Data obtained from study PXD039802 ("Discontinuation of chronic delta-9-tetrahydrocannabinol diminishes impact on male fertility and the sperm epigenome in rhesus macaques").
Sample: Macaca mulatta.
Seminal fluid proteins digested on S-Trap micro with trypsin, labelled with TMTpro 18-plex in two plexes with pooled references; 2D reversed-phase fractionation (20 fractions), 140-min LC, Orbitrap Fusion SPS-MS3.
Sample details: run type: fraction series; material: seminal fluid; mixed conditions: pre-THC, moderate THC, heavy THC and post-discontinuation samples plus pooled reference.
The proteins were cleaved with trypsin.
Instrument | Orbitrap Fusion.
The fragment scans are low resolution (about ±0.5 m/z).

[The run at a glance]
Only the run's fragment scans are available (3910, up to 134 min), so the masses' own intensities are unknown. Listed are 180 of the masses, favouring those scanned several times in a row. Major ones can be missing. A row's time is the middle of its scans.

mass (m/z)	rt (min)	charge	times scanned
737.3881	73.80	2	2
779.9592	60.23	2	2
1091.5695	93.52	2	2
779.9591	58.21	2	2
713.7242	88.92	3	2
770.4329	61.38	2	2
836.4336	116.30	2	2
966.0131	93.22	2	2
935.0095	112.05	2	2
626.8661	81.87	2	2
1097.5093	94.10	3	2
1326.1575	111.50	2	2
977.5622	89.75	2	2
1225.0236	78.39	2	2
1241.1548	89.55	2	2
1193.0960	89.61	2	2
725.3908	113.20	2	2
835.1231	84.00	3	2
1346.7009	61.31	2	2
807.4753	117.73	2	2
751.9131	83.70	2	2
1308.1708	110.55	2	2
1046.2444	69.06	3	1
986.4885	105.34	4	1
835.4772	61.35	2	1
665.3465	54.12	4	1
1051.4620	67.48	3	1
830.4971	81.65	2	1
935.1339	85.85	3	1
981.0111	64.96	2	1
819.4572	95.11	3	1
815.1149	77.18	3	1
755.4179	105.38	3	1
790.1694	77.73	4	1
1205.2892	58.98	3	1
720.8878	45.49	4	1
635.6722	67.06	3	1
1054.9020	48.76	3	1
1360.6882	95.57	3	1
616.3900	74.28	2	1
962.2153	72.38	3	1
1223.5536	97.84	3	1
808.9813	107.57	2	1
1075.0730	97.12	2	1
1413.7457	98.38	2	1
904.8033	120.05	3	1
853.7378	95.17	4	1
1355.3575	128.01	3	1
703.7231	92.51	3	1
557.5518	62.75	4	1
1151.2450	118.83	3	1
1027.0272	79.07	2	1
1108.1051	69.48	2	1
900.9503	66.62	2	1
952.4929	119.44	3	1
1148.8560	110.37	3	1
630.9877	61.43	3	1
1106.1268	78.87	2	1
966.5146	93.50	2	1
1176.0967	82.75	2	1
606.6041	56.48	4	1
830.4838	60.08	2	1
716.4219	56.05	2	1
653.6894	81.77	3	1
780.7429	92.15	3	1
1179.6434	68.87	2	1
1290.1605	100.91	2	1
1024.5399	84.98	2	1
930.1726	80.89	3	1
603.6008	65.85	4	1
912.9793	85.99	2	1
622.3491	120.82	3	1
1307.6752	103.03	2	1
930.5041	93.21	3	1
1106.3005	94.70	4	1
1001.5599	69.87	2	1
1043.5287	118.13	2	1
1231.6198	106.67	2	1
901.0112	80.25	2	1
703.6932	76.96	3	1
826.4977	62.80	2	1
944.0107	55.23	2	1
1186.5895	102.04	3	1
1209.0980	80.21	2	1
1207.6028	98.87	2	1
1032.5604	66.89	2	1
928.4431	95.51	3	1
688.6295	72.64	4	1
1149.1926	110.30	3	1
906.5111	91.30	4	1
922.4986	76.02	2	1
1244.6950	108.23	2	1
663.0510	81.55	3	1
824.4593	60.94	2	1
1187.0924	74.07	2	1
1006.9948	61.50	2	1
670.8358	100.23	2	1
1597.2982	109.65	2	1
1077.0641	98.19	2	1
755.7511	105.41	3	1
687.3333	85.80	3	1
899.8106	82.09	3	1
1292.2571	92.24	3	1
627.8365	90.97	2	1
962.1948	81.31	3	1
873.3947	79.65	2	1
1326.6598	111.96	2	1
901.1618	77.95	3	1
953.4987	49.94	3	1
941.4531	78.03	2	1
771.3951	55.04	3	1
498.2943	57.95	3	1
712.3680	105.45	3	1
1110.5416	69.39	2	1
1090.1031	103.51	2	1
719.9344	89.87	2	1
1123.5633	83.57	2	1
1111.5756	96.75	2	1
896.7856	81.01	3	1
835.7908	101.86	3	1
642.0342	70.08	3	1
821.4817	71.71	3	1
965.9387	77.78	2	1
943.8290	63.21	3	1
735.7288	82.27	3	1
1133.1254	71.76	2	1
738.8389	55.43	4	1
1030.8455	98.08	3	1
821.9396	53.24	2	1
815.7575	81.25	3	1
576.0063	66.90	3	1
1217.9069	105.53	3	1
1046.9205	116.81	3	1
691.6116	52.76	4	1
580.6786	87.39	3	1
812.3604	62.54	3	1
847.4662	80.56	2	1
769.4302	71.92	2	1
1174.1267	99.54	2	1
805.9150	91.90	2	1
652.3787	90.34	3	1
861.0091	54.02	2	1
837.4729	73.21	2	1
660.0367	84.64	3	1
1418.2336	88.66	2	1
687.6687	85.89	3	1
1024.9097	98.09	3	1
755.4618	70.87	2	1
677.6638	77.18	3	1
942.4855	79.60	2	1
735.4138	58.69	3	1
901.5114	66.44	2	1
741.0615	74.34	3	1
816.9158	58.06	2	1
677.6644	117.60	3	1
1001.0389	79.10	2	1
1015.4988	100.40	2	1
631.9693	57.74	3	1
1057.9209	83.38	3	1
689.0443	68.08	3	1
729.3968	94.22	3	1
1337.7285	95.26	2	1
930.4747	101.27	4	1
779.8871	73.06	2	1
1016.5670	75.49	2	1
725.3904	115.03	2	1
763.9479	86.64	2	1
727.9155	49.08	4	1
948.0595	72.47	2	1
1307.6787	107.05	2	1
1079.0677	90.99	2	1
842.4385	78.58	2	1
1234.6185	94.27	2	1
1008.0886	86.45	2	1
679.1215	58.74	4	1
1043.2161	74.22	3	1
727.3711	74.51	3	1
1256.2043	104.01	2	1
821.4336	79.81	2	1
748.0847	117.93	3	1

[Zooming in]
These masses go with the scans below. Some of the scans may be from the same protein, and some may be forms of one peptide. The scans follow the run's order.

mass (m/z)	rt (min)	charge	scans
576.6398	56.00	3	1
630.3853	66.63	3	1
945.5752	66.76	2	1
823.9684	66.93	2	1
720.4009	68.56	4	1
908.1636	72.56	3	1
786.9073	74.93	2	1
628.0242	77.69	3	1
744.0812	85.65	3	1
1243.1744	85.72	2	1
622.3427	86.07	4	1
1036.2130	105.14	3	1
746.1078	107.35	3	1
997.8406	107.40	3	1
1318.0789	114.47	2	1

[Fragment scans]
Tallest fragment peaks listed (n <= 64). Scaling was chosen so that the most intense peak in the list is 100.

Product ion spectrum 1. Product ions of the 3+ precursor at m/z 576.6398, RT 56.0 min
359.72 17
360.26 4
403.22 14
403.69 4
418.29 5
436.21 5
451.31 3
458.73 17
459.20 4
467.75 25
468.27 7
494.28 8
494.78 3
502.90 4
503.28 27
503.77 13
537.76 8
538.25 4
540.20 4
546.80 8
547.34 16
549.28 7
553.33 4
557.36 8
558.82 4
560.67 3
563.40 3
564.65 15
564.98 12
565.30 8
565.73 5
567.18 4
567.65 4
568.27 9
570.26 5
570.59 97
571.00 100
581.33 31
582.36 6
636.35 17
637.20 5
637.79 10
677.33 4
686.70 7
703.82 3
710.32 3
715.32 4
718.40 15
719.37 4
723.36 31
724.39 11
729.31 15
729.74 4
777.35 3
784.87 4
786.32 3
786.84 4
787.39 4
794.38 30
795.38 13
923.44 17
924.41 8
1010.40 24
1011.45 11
Ions assigned:
359.72	b3++
403.22	b4++
418.29	b1
436.21	y3
467.75	b5++
494.28	b6-H2O++
503.28	b6++
537.76	b7-H2O++
546.80	b7++
549.28	y4
553.33	a2
563.40	b2-H2O
565.30	y10-H2O++
571.00	precursor-H2O+++
581.33	b2
582.36	b2 isotope
636.35	y5
637.20	y5 isotope
637.79	b9-H2O++
703.82	b10++
718.40	b3
719.37	b3 isotope
723.36	y6
724.39	y6 isotope
787.39	b4-H2O
794.38	y7
795.38	y7 isotope
923.44	y8
924.41	y8 isotope
1010.40	y9
1011.45	y9 isotope
Top candidate: (tmtpro)-LYHSEASSINFR
Confidence: near certain, 99%
Source protein: Alpha-1-antitrypsin (LOC701220, A0A5F8ANV5)

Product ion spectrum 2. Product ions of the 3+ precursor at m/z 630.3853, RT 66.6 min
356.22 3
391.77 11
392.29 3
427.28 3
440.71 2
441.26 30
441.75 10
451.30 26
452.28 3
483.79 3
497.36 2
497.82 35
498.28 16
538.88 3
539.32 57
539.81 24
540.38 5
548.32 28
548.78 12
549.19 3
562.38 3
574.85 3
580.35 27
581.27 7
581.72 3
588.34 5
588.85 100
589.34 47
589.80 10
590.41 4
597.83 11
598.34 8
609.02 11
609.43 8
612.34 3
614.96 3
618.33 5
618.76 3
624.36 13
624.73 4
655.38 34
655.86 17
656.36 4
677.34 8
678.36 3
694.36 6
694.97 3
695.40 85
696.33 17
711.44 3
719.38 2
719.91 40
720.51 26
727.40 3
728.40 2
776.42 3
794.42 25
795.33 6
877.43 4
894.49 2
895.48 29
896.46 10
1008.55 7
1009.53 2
Ions assigned:
356.22	b4++
391.77	b5++
441.26	b6++
451.30	y1
452.28	y1 isotope
497.82	b7++
539.32	b8-H2O++
548.32	b8++
562.38	y2-H2O
580.35	y2
581.27	y2 isotope
588.85	b9-H2O++
597.83	b9++
612.34	b3
624.36	precursor-H2O+++
655.38	b10++
677.34	y3-H2O
695.40	y3
696.33	y3 isotope
711.44	b4
719.91	b11++
776.42	y4-H2O
794.42	y4
795.33	y4 isotope
895.48	y5
896.46	y5 isotope
1008.55	y6
1009.53	y6 isotope
Top candidate: (tmtpro)-AVHVAVLTVDEK(tmtpro)
Confidence: near certain, 99%
Source protein: Alpha-1-antitrypsin (LOC701220, A0A5F8ANV5)

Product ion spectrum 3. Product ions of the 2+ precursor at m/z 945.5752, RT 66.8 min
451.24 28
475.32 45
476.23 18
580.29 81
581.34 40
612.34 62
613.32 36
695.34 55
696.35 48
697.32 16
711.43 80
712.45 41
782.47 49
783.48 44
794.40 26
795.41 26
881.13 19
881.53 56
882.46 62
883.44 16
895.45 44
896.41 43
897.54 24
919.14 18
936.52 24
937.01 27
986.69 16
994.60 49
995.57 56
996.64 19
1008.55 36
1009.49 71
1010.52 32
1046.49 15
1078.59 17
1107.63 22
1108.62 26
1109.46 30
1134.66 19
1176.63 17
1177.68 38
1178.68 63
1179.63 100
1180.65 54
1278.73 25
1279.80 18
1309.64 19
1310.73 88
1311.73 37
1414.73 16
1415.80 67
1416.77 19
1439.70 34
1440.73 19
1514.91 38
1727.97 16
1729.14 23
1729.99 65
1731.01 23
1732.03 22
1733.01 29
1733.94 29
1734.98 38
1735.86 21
Ions assigned:
451.24	y1
475.32	b2
476.23	b2 isotope
580.29	y2
581.34	y2 isotope
612.34	b3
695.34	y3
711.43	b4
712.45	b4 isotope
782.47	b5
794.40	y4
881.53	b6
895.45	y5
937.01	precursor-NH3++
994.60	b7
1008.55	y6
1107.63	y7
1176.63	b9-H2O
1178.68	y8
1309.64	b10
1414.73	y10
Top candidate: (tmtpro)-AVHVAVLTVDEK(tmtpro) with an M+1 precursor
Confidence: near certain, 99%
Source protein: Alpha-1-antitrypsin (LOC701220, A0A5F8ANV5)

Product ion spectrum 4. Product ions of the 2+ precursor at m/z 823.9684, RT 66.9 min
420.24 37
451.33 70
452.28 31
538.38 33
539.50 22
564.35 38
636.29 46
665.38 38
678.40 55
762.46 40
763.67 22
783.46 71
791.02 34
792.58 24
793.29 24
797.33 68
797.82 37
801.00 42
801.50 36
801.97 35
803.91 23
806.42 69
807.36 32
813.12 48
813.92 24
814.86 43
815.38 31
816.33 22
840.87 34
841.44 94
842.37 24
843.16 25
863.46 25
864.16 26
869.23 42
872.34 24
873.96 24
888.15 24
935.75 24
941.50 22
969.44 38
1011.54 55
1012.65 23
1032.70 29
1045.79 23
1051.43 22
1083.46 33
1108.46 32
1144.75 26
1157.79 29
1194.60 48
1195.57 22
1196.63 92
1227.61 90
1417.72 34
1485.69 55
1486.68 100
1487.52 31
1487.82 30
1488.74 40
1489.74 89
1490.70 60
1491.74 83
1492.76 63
Ions assigned:
420.24	b1
451.33	y1
564.35	y2
636.29	b3
678.40	y3
806.42	b5
807.36	b5 isotope
814.86	precursor-H2O++
841.44	y4
842.37	y4 isotope
969.44	b6
1011.54	y6
1012.65	y6 isotope
1083.46	b7
1196.63	b8
1227.61	y8
Top candidate: (tmtpro)-DSEGIYNLK(tmtpro)
Confidence: near certain, 99%
Source protein: Carboxymethylenebutenolidase homolog (CMBL, F7GKB9)

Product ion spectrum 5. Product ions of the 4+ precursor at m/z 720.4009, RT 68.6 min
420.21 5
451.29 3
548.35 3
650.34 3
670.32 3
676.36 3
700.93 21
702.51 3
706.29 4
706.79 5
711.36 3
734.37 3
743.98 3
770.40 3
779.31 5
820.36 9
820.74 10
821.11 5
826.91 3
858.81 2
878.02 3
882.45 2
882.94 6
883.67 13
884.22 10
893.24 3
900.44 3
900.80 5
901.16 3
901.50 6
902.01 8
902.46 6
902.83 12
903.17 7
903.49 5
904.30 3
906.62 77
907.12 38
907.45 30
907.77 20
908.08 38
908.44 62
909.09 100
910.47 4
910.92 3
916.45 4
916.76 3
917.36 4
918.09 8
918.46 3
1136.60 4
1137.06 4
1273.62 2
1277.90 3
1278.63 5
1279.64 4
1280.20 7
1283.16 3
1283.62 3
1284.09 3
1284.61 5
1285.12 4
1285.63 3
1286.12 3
Ions assigned:
420.21	b1
650.34	b3
700.93	y12+++
734.37	y9++
770.40	b8++
779.31	b4
820.74	y15+++
826.91	b9++
883.67	b10++
1136.60	b14++
Top candidate: (tmtpro)-DTEEAK(tmtpro)EQINNYVEK(tmtpro)R
Confidence: very likely, 90%
Source protein: Alpha-1-antitrypsin (LOC701220, A0A5F8ANV5)

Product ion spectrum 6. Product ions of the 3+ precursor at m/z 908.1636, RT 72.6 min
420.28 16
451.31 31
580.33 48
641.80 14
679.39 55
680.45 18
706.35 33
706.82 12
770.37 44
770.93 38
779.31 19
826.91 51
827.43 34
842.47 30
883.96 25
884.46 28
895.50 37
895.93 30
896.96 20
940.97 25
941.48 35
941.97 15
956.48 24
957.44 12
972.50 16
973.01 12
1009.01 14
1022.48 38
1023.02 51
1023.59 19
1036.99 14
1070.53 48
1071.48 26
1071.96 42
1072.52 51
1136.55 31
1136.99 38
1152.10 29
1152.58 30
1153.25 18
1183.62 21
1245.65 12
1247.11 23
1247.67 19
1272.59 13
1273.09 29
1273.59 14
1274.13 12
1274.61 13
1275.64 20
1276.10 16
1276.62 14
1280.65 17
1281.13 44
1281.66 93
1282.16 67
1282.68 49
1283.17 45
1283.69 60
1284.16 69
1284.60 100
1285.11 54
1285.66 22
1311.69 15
Relative to scan 5, this peptide measures about 156.11 Da lighter. Shared peaks include that scan's b1, b4, b8++, b9++ and b14++.
Ions assigned:
420.28	b1
451.31	y1
580.33	y2
641.80	b6++
679.39	y3
680.45	y3 isotope
706.35	b7++
770.37	b8++
779.31	b4
826.91	b9++
842.47	y4
884.46	b10++
941.48	b11++
956.48	y5
957.44	y5 isotope
972.50	y11++
1023.02	b12++
1036.99	y12++
1070.53	y6
1071.48	y6 isotope
1072.52	b13++
1136.99	b14++
1152.58	y14++
1183.62	y7
1311.69	y8
Top candidate: (tmtpro)-DTEEAK(tmtpro)EQINNYVEK(tmtpro)
Confidence: near certain, 99%
Source protein: Alpha-1-antitrypsin (LOC701220, A0A5F8ANV5)

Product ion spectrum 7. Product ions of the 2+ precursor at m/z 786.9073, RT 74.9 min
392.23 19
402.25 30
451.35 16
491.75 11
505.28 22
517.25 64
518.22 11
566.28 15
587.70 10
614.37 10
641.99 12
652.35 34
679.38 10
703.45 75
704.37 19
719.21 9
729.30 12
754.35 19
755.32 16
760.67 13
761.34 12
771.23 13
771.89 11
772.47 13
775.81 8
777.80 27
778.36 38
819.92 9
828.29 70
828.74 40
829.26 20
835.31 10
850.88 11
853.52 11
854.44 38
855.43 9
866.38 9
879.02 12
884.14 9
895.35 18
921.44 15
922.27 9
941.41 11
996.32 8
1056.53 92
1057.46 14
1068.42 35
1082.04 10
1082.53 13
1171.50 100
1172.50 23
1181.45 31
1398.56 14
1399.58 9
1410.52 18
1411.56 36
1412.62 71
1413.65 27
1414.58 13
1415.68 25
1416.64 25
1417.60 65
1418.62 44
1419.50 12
Ions assigned:
392.23	b1
402.25	y3
505.28	b2
517.25	y4
518.22	y4 isotope
652.35	b3
719.21	y6
777.80	precursor-H2O++
854.44	b5
855.43	b5 isotope
921.44	y8
922.27	y8 isotope
941.41	b6
1056.53	b7
1057.46	b7 isotope
1068.42	y9
1171.50	b8
1172.50	b8 isotope
1181.45	y10
1398.56	b10
1399.58	b10 isotope
Top candidate: (tmtpro)-SIFMASDDLNR
Confidence: near certain, 99%
Source protein: Lipocalin 9 (LCN9, F7FKD8)

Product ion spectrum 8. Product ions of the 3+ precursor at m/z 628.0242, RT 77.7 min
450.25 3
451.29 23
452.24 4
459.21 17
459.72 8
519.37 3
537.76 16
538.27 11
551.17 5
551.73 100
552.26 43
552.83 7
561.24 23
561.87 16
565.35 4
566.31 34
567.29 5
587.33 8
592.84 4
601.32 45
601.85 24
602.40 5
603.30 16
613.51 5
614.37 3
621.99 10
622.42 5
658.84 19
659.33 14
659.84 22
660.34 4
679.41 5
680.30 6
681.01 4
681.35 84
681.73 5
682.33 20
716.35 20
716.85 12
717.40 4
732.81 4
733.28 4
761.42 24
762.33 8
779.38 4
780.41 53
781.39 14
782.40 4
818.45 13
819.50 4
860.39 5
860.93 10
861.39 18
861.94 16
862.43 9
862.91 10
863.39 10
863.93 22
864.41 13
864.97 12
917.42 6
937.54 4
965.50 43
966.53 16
Ions assigned:
451.29	y1
452.24	y1 isotope
459.21	y5++
519.37	b2
551.73	b7++
561.24	y7++
566.31	y2
567.29	y2 isotope
601.32	b8++
621.99	precursor-H2O+++
658.84	b9++
681.35	y3
716.35	b10++
732.81	y10++
761.42	b4
762.33	b4 isotope
780.41	y4
781.39	y4 isotope
818.45	b5
819.50	b5 isotope
917.42	y5
965.50	b6
966.53	b6 isotope
Top candidate: (tmtpro)-ITIEGFHVDDK(tmtpro)
Confidence: near certain, 99%
Source protein: Alpha-1-antitrypsin (LOC701220, A0A5F8ANV5)

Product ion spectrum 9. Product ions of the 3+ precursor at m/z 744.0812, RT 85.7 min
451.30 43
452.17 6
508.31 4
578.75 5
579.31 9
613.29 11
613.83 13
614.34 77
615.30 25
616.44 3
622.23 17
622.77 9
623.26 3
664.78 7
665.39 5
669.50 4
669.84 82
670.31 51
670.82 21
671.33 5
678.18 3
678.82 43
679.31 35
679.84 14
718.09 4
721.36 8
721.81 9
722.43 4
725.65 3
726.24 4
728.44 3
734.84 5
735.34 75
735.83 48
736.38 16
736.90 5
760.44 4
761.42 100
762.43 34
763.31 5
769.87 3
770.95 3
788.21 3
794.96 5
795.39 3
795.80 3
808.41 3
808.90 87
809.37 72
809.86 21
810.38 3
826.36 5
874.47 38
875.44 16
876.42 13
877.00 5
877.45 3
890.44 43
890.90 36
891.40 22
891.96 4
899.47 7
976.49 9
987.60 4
Ions assigned:
451.30	y1
452.17	y1 isotope
578.75	b7++
613.29	b8-H2O++
614.34	y2
615.30	y2 isotope
622.23	b8++
669.84	b9-H2O++
670.31	b3
678.82	b9++
735.34	b10++
761.42	y3
762.43	y3 isotope
808.90	b11++
874.47	y4
875.44	y4 isotope
890.44	b12++
987.60	y5
Top candidate: (tmtpro)-EVHEIDESLIFYK(tmtpro)
Confidence: near certain, 99%
Source protein: Mesothelin (MSLN, A0A5F7ZAB2)

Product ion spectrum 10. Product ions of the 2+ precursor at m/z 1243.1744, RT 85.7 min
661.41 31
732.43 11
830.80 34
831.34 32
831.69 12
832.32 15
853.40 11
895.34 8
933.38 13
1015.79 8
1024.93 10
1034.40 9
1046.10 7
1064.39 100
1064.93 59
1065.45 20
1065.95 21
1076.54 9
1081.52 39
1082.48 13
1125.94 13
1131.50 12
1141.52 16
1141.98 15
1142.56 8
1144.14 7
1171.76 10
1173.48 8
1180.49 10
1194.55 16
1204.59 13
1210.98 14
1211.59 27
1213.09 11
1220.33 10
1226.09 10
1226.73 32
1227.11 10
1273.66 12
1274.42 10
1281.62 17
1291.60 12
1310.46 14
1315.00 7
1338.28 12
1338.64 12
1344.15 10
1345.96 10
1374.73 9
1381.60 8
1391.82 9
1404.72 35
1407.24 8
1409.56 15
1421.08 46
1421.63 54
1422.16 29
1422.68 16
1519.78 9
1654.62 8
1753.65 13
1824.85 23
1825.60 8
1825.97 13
Ions assigned:
661.41	y3
732.43	y4
895.34	b5
1034.40	y17++
1064.39	b7-NH3
1076.54	y7
1081.52	b7
1082.48	b7 isotope
1194.55	b8
1204.59	y9
1273.66	y10-H2O
1281.62	b9
1291.60	y10
1338.64	b10
1381.60	a11
1404.72	y11
1409.56	b11
1519.78	y12
1824.85	b15
Top candidate: (tmtpro)-IFSNEADLSGASQEAPLK(tmtpro)
Confidence: near certain, 99%
Source protein: Alpha-1-antitrypsin (LOC701220, A0A5F8ANV5)

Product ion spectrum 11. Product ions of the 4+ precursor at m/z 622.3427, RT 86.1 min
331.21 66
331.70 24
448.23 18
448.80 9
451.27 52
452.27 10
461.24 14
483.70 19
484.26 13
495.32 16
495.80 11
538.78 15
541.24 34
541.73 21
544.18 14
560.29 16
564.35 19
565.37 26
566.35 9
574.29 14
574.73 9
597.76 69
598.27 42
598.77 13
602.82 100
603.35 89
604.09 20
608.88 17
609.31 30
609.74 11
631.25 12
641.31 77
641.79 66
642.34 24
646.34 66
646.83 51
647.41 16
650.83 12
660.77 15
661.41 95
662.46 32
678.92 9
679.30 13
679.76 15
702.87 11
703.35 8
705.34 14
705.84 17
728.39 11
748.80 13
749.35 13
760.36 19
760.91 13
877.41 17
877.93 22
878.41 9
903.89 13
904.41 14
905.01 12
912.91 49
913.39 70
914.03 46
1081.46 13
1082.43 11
Ions assigned:
331.21	y3++
451.27	y1
452.27	y1 isotope
564.35	y2
565.37	b2
566.35	b2 isotope
602.82	y9++
641.31	b9++
646.34	y10++
661.41	y3
662.46	y3 isotope
702.87	y11++
705.34	b11++
748.80	b12++
760.36	y12++
877.41	b14++ or b5-H2O
913.39	b15++
1081.46	b7
1082.43	b7 isotope
Top candidate: (tmtpro)-IFSNEADLSGASQEAPLK(tmtpro) with an M+1 precursor
Confidence: near certain, 99%
Source protein: Alpha-1-antitrypsin (LOC701220, A0A5F8ANV5)

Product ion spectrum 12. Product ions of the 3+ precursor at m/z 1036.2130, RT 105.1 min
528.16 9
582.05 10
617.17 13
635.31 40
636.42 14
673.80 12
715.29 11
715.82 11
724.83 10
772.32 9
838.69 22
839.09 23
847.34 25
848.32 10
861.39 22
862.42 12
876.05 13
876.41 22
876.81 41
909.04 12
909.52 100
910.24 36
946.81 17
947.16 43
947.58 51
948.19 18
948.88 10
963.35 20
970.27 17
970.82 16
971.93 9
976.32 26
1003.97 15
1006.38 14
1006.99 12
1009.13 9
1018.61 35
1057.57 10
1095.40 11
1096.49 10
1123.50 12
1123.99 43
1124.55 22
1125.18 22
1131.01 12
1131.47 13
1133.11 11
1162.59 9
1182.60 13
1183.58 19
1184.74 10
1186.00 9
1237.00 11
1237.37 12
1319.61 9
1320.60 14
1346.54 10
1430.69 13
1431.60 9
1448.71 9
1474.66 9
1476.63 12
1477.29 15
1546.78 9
Ions assigned:
617.17	b3-H2O or b9++
635.31	b3
636.42	b3 isotope
847.34	b5
848.32	b5 isotope
861.39	y8
862.42	y8 isotope
876.41	a6 or b22+++
909.52	b23+++
947.16	b24+++
1006.38	b16++
1095.40	y10
1123.99	b18++
1131.01	y21++
1162.59	b8
1182.60	y11
1237.00	y23++
1319.61	y12
1346.54	b10
1546.78	y14
Top candidate: (tmtpro)-GC(cam)IPDGEEAITIVQHSPHPGLIVISY
Confidence: very likely, 90%
Source protein: UPAR/Ly6 domain-containing protein (EGK_10689, G7NM75)

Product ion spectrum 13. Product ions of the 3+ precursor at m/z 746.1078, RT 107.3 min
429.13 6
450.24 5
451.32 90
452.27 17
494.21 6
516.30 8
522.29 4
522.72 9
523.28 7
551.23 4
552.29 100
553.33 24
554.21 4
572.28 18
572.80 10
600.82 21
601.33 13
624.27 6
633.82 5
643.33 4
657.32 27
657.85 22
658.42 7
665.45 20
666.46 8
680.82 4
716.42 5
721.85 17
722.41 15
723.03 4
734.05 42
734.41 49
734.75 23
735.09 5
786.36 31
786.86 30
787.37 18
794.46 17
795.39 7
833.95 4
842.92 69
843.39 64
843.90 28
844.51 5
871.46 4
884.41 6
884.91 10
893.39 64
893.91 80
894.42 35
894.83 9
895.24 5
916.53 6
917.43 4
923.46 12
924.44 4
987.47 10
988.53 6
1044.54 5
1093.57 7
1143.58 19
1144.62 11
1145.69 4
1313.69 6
Ions assigned:
451.32	y1
452.27	y1 isotope
494.21	b8++
522.72	b9++
552.29	y2
553.33	y2 isotope
572.28	b10++
600.82	b11++
657.32	b12++
665.45	y3
666.46	y3 isotope
716.42	b5
721.85	b13++
786.36	b14++
794.46	y4
795.39	y4 isotope
833.95	b15-H2O++
842.92	b15++
884.41	b16-H2O++
893.91	b16++
916.53	b7
917.43	b7 isotope
923.46	y5
924.44	y5 isotope
987.47	b8
988.53	b8 isotope
1044.54	b9
1093.57	y7
1143.58	b10
1144.62	b10 isotope
1313.69	b12
Top candidate: (tmtpro)-VAGALAEAGVGLEEITK(tmtpro)
Confidence: near certain, 99%
Source protein: Triokinase/FMN cyclase (TKFC, A0A1D5QHT8)

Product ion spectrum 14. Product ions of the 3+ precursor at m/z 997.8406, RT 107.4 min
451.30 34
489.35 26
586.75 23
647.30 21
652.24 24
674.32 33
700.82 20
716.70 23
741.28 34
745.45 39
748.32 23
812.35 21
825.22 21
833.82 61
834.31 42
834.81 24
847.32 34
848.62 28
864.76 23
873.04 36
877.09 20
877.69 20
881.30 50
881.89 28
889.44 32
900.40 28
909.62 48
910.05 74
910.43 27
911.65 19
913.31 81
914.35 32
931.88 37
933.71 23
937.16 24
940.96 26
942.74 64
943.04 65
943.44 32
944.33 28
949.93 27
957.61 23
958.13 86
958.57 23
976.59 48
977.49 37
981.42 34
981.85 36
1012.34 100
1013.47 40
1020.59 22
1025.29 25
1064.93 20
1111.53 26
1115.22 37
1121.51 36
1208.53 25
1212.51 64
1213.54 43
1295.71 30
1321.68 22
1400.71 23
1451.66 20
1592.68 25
Ions assigned:
489.35	b2
674.32	b4
741.28	y6
745.45	b5
812.35	y7
833.82	b14++
873.04	y25+++
889.44	b7
910.05	b24+++
913.31	y8
914.35	y8 isotope
931.88	b16-H2O++
940.96	b16++
943.04	b25+++
981.42	b17-H2O++
1012.34	y9
1013.47	y9 isotope
1020.59	b8
1111.53	y10
1121.51	b9
1208.53	b10
1212.51	y11
1213.54	y11 isotope
1295.71	b23++
1321.68	b11
Top candidate: (tmtpro)-AIGQAGSMTSLEDTLTVVTADHSHVF
Confidence: near certain, 99%
Source protein: Alkaline phosphatase (ALPL, A0A1D5R5B1)

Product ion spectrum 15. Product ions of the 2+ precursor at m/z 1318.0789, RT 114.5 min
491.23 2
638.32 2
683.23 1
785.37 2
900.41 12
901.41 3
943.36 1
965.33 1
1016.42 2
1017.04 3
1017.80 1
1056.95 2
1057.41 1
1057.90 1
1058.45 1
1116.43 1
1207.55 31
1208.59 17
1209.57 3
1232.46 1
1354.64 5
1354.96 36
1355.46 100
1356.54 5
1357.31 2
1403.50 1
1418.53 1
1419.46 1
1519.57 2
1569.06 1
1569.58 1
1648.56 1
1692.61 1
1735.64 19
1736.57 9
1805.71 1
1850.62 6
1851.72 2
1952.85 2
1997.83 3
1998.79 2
Ions assigned:
491.23	b1
638.32	b2
683.23	y6
785.37	b3
900.41	b4
901.41	b4 isotope
943.36	y8
1735.64	y15
1736.57	y15 isotope
1805.71	b12
1850.62	y16
1851.72	y16 isotope
1952.85	b13
1997.83	y17
1998.79	y17 isotope
Top candidate: (tmtpro)-WFFN(deam)SETGEC(cam)ELFAYGGC(cam)R
Confidence: near certain, 99%
Source protein: Serine peptidase inhibitor, Kunitz type 3 (SPINT3, G7N4Q1)

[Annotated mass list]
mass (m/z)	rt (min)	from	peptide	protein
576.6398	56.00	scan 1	(tmtpro)-LYHSEASSINFR	Alpha-1-antitrypsin (A0A5F8ANV5)
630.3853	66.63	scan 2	(tmtpro)-AVHVAVLTVDEK(tmtpro)	Alpha-1-antitrypsin (A0A5F8ANV5)
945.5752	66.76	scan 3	(tmtpro)-AVHVAVLTVDEK(tmtpro) with an M+1 precursor	Alpha-1-antitrypsin (A0A5F8ANV5)
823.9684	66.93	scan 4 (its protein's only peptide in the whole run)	(tmtpro)-DSEGIYNLK(tmtpro)	CMBL (rests on one peptide)
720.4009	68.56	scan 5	(tmtpro)-DTEEAK(tmtpro)EQINNYVEK(tmtpro)R	Alpha-1-antitrypsin (A0A5F8ANV5)
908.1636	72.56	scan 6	(tmtpro)-DTEEAK(tmtpro)EQINNYVEK(tmtpro)	Alpha-1-antitrypsin (A0A5F8ANV5)
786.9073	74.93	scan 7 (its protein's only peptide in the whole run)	(tmtpro)-SIFMASDDLNR	LCN9 (rests on one peptide)
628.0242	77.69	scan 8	(tmtpro)-ITIEGFHVDDK(tmtpro)	Alpha-1-antitrypsin (A0A5F8ANV5)
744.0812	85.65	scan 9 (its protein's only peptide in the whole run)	(tmtpro)-EVHEIDESLIFYK(tmtpro)	MSLN (rests on one peptide)
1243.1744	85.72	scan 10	(tmtpro)-IFSNEADLSGASQEAPLK(tmtpro)	Alpha-1-antitrypsin (A0A5F8ANV5)
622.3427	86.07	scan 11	(tmtpro)-IFSNEADLSGASQEAPLK(tmtpro) with an M+1 precursor	Alpha-1-antitrypsin (A0A5F8ANV5)
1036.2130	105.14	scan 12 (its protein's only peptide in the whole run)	(tmtpro)-GC(cam)IPDGEEAITIVQHSPHPGLIVISY	UPAR/Ly6 domain-containing protein (G7NM75) (rests on one peptide)
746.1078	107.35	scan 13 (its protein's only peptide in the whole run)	(tmtpro)-VAGALAEAGVGLEEITK(tmtpro)	TKFC (rests on one peptide)
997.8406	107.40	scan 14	(tmtpro)-AIGQAGSMTSLEDTLTVVTADHSHVF	ALPL
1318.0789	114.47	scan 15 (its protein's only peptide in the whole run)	(tmtpro)-WFFN(deam)SETGEC(cam)ELFAYGGC(cam)R	SPINT3 (rests on one peptide)

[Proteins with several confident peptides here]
- Scans 1, 2, 3, 5, 6, 8, 10 and 11: 6 peptides of Alpha-1-antitrypsin (LOC701220, A0A5F8ANV5). These scans cover residues 162-189, 228-238, 336-353 and 357-368 of its 419 residues.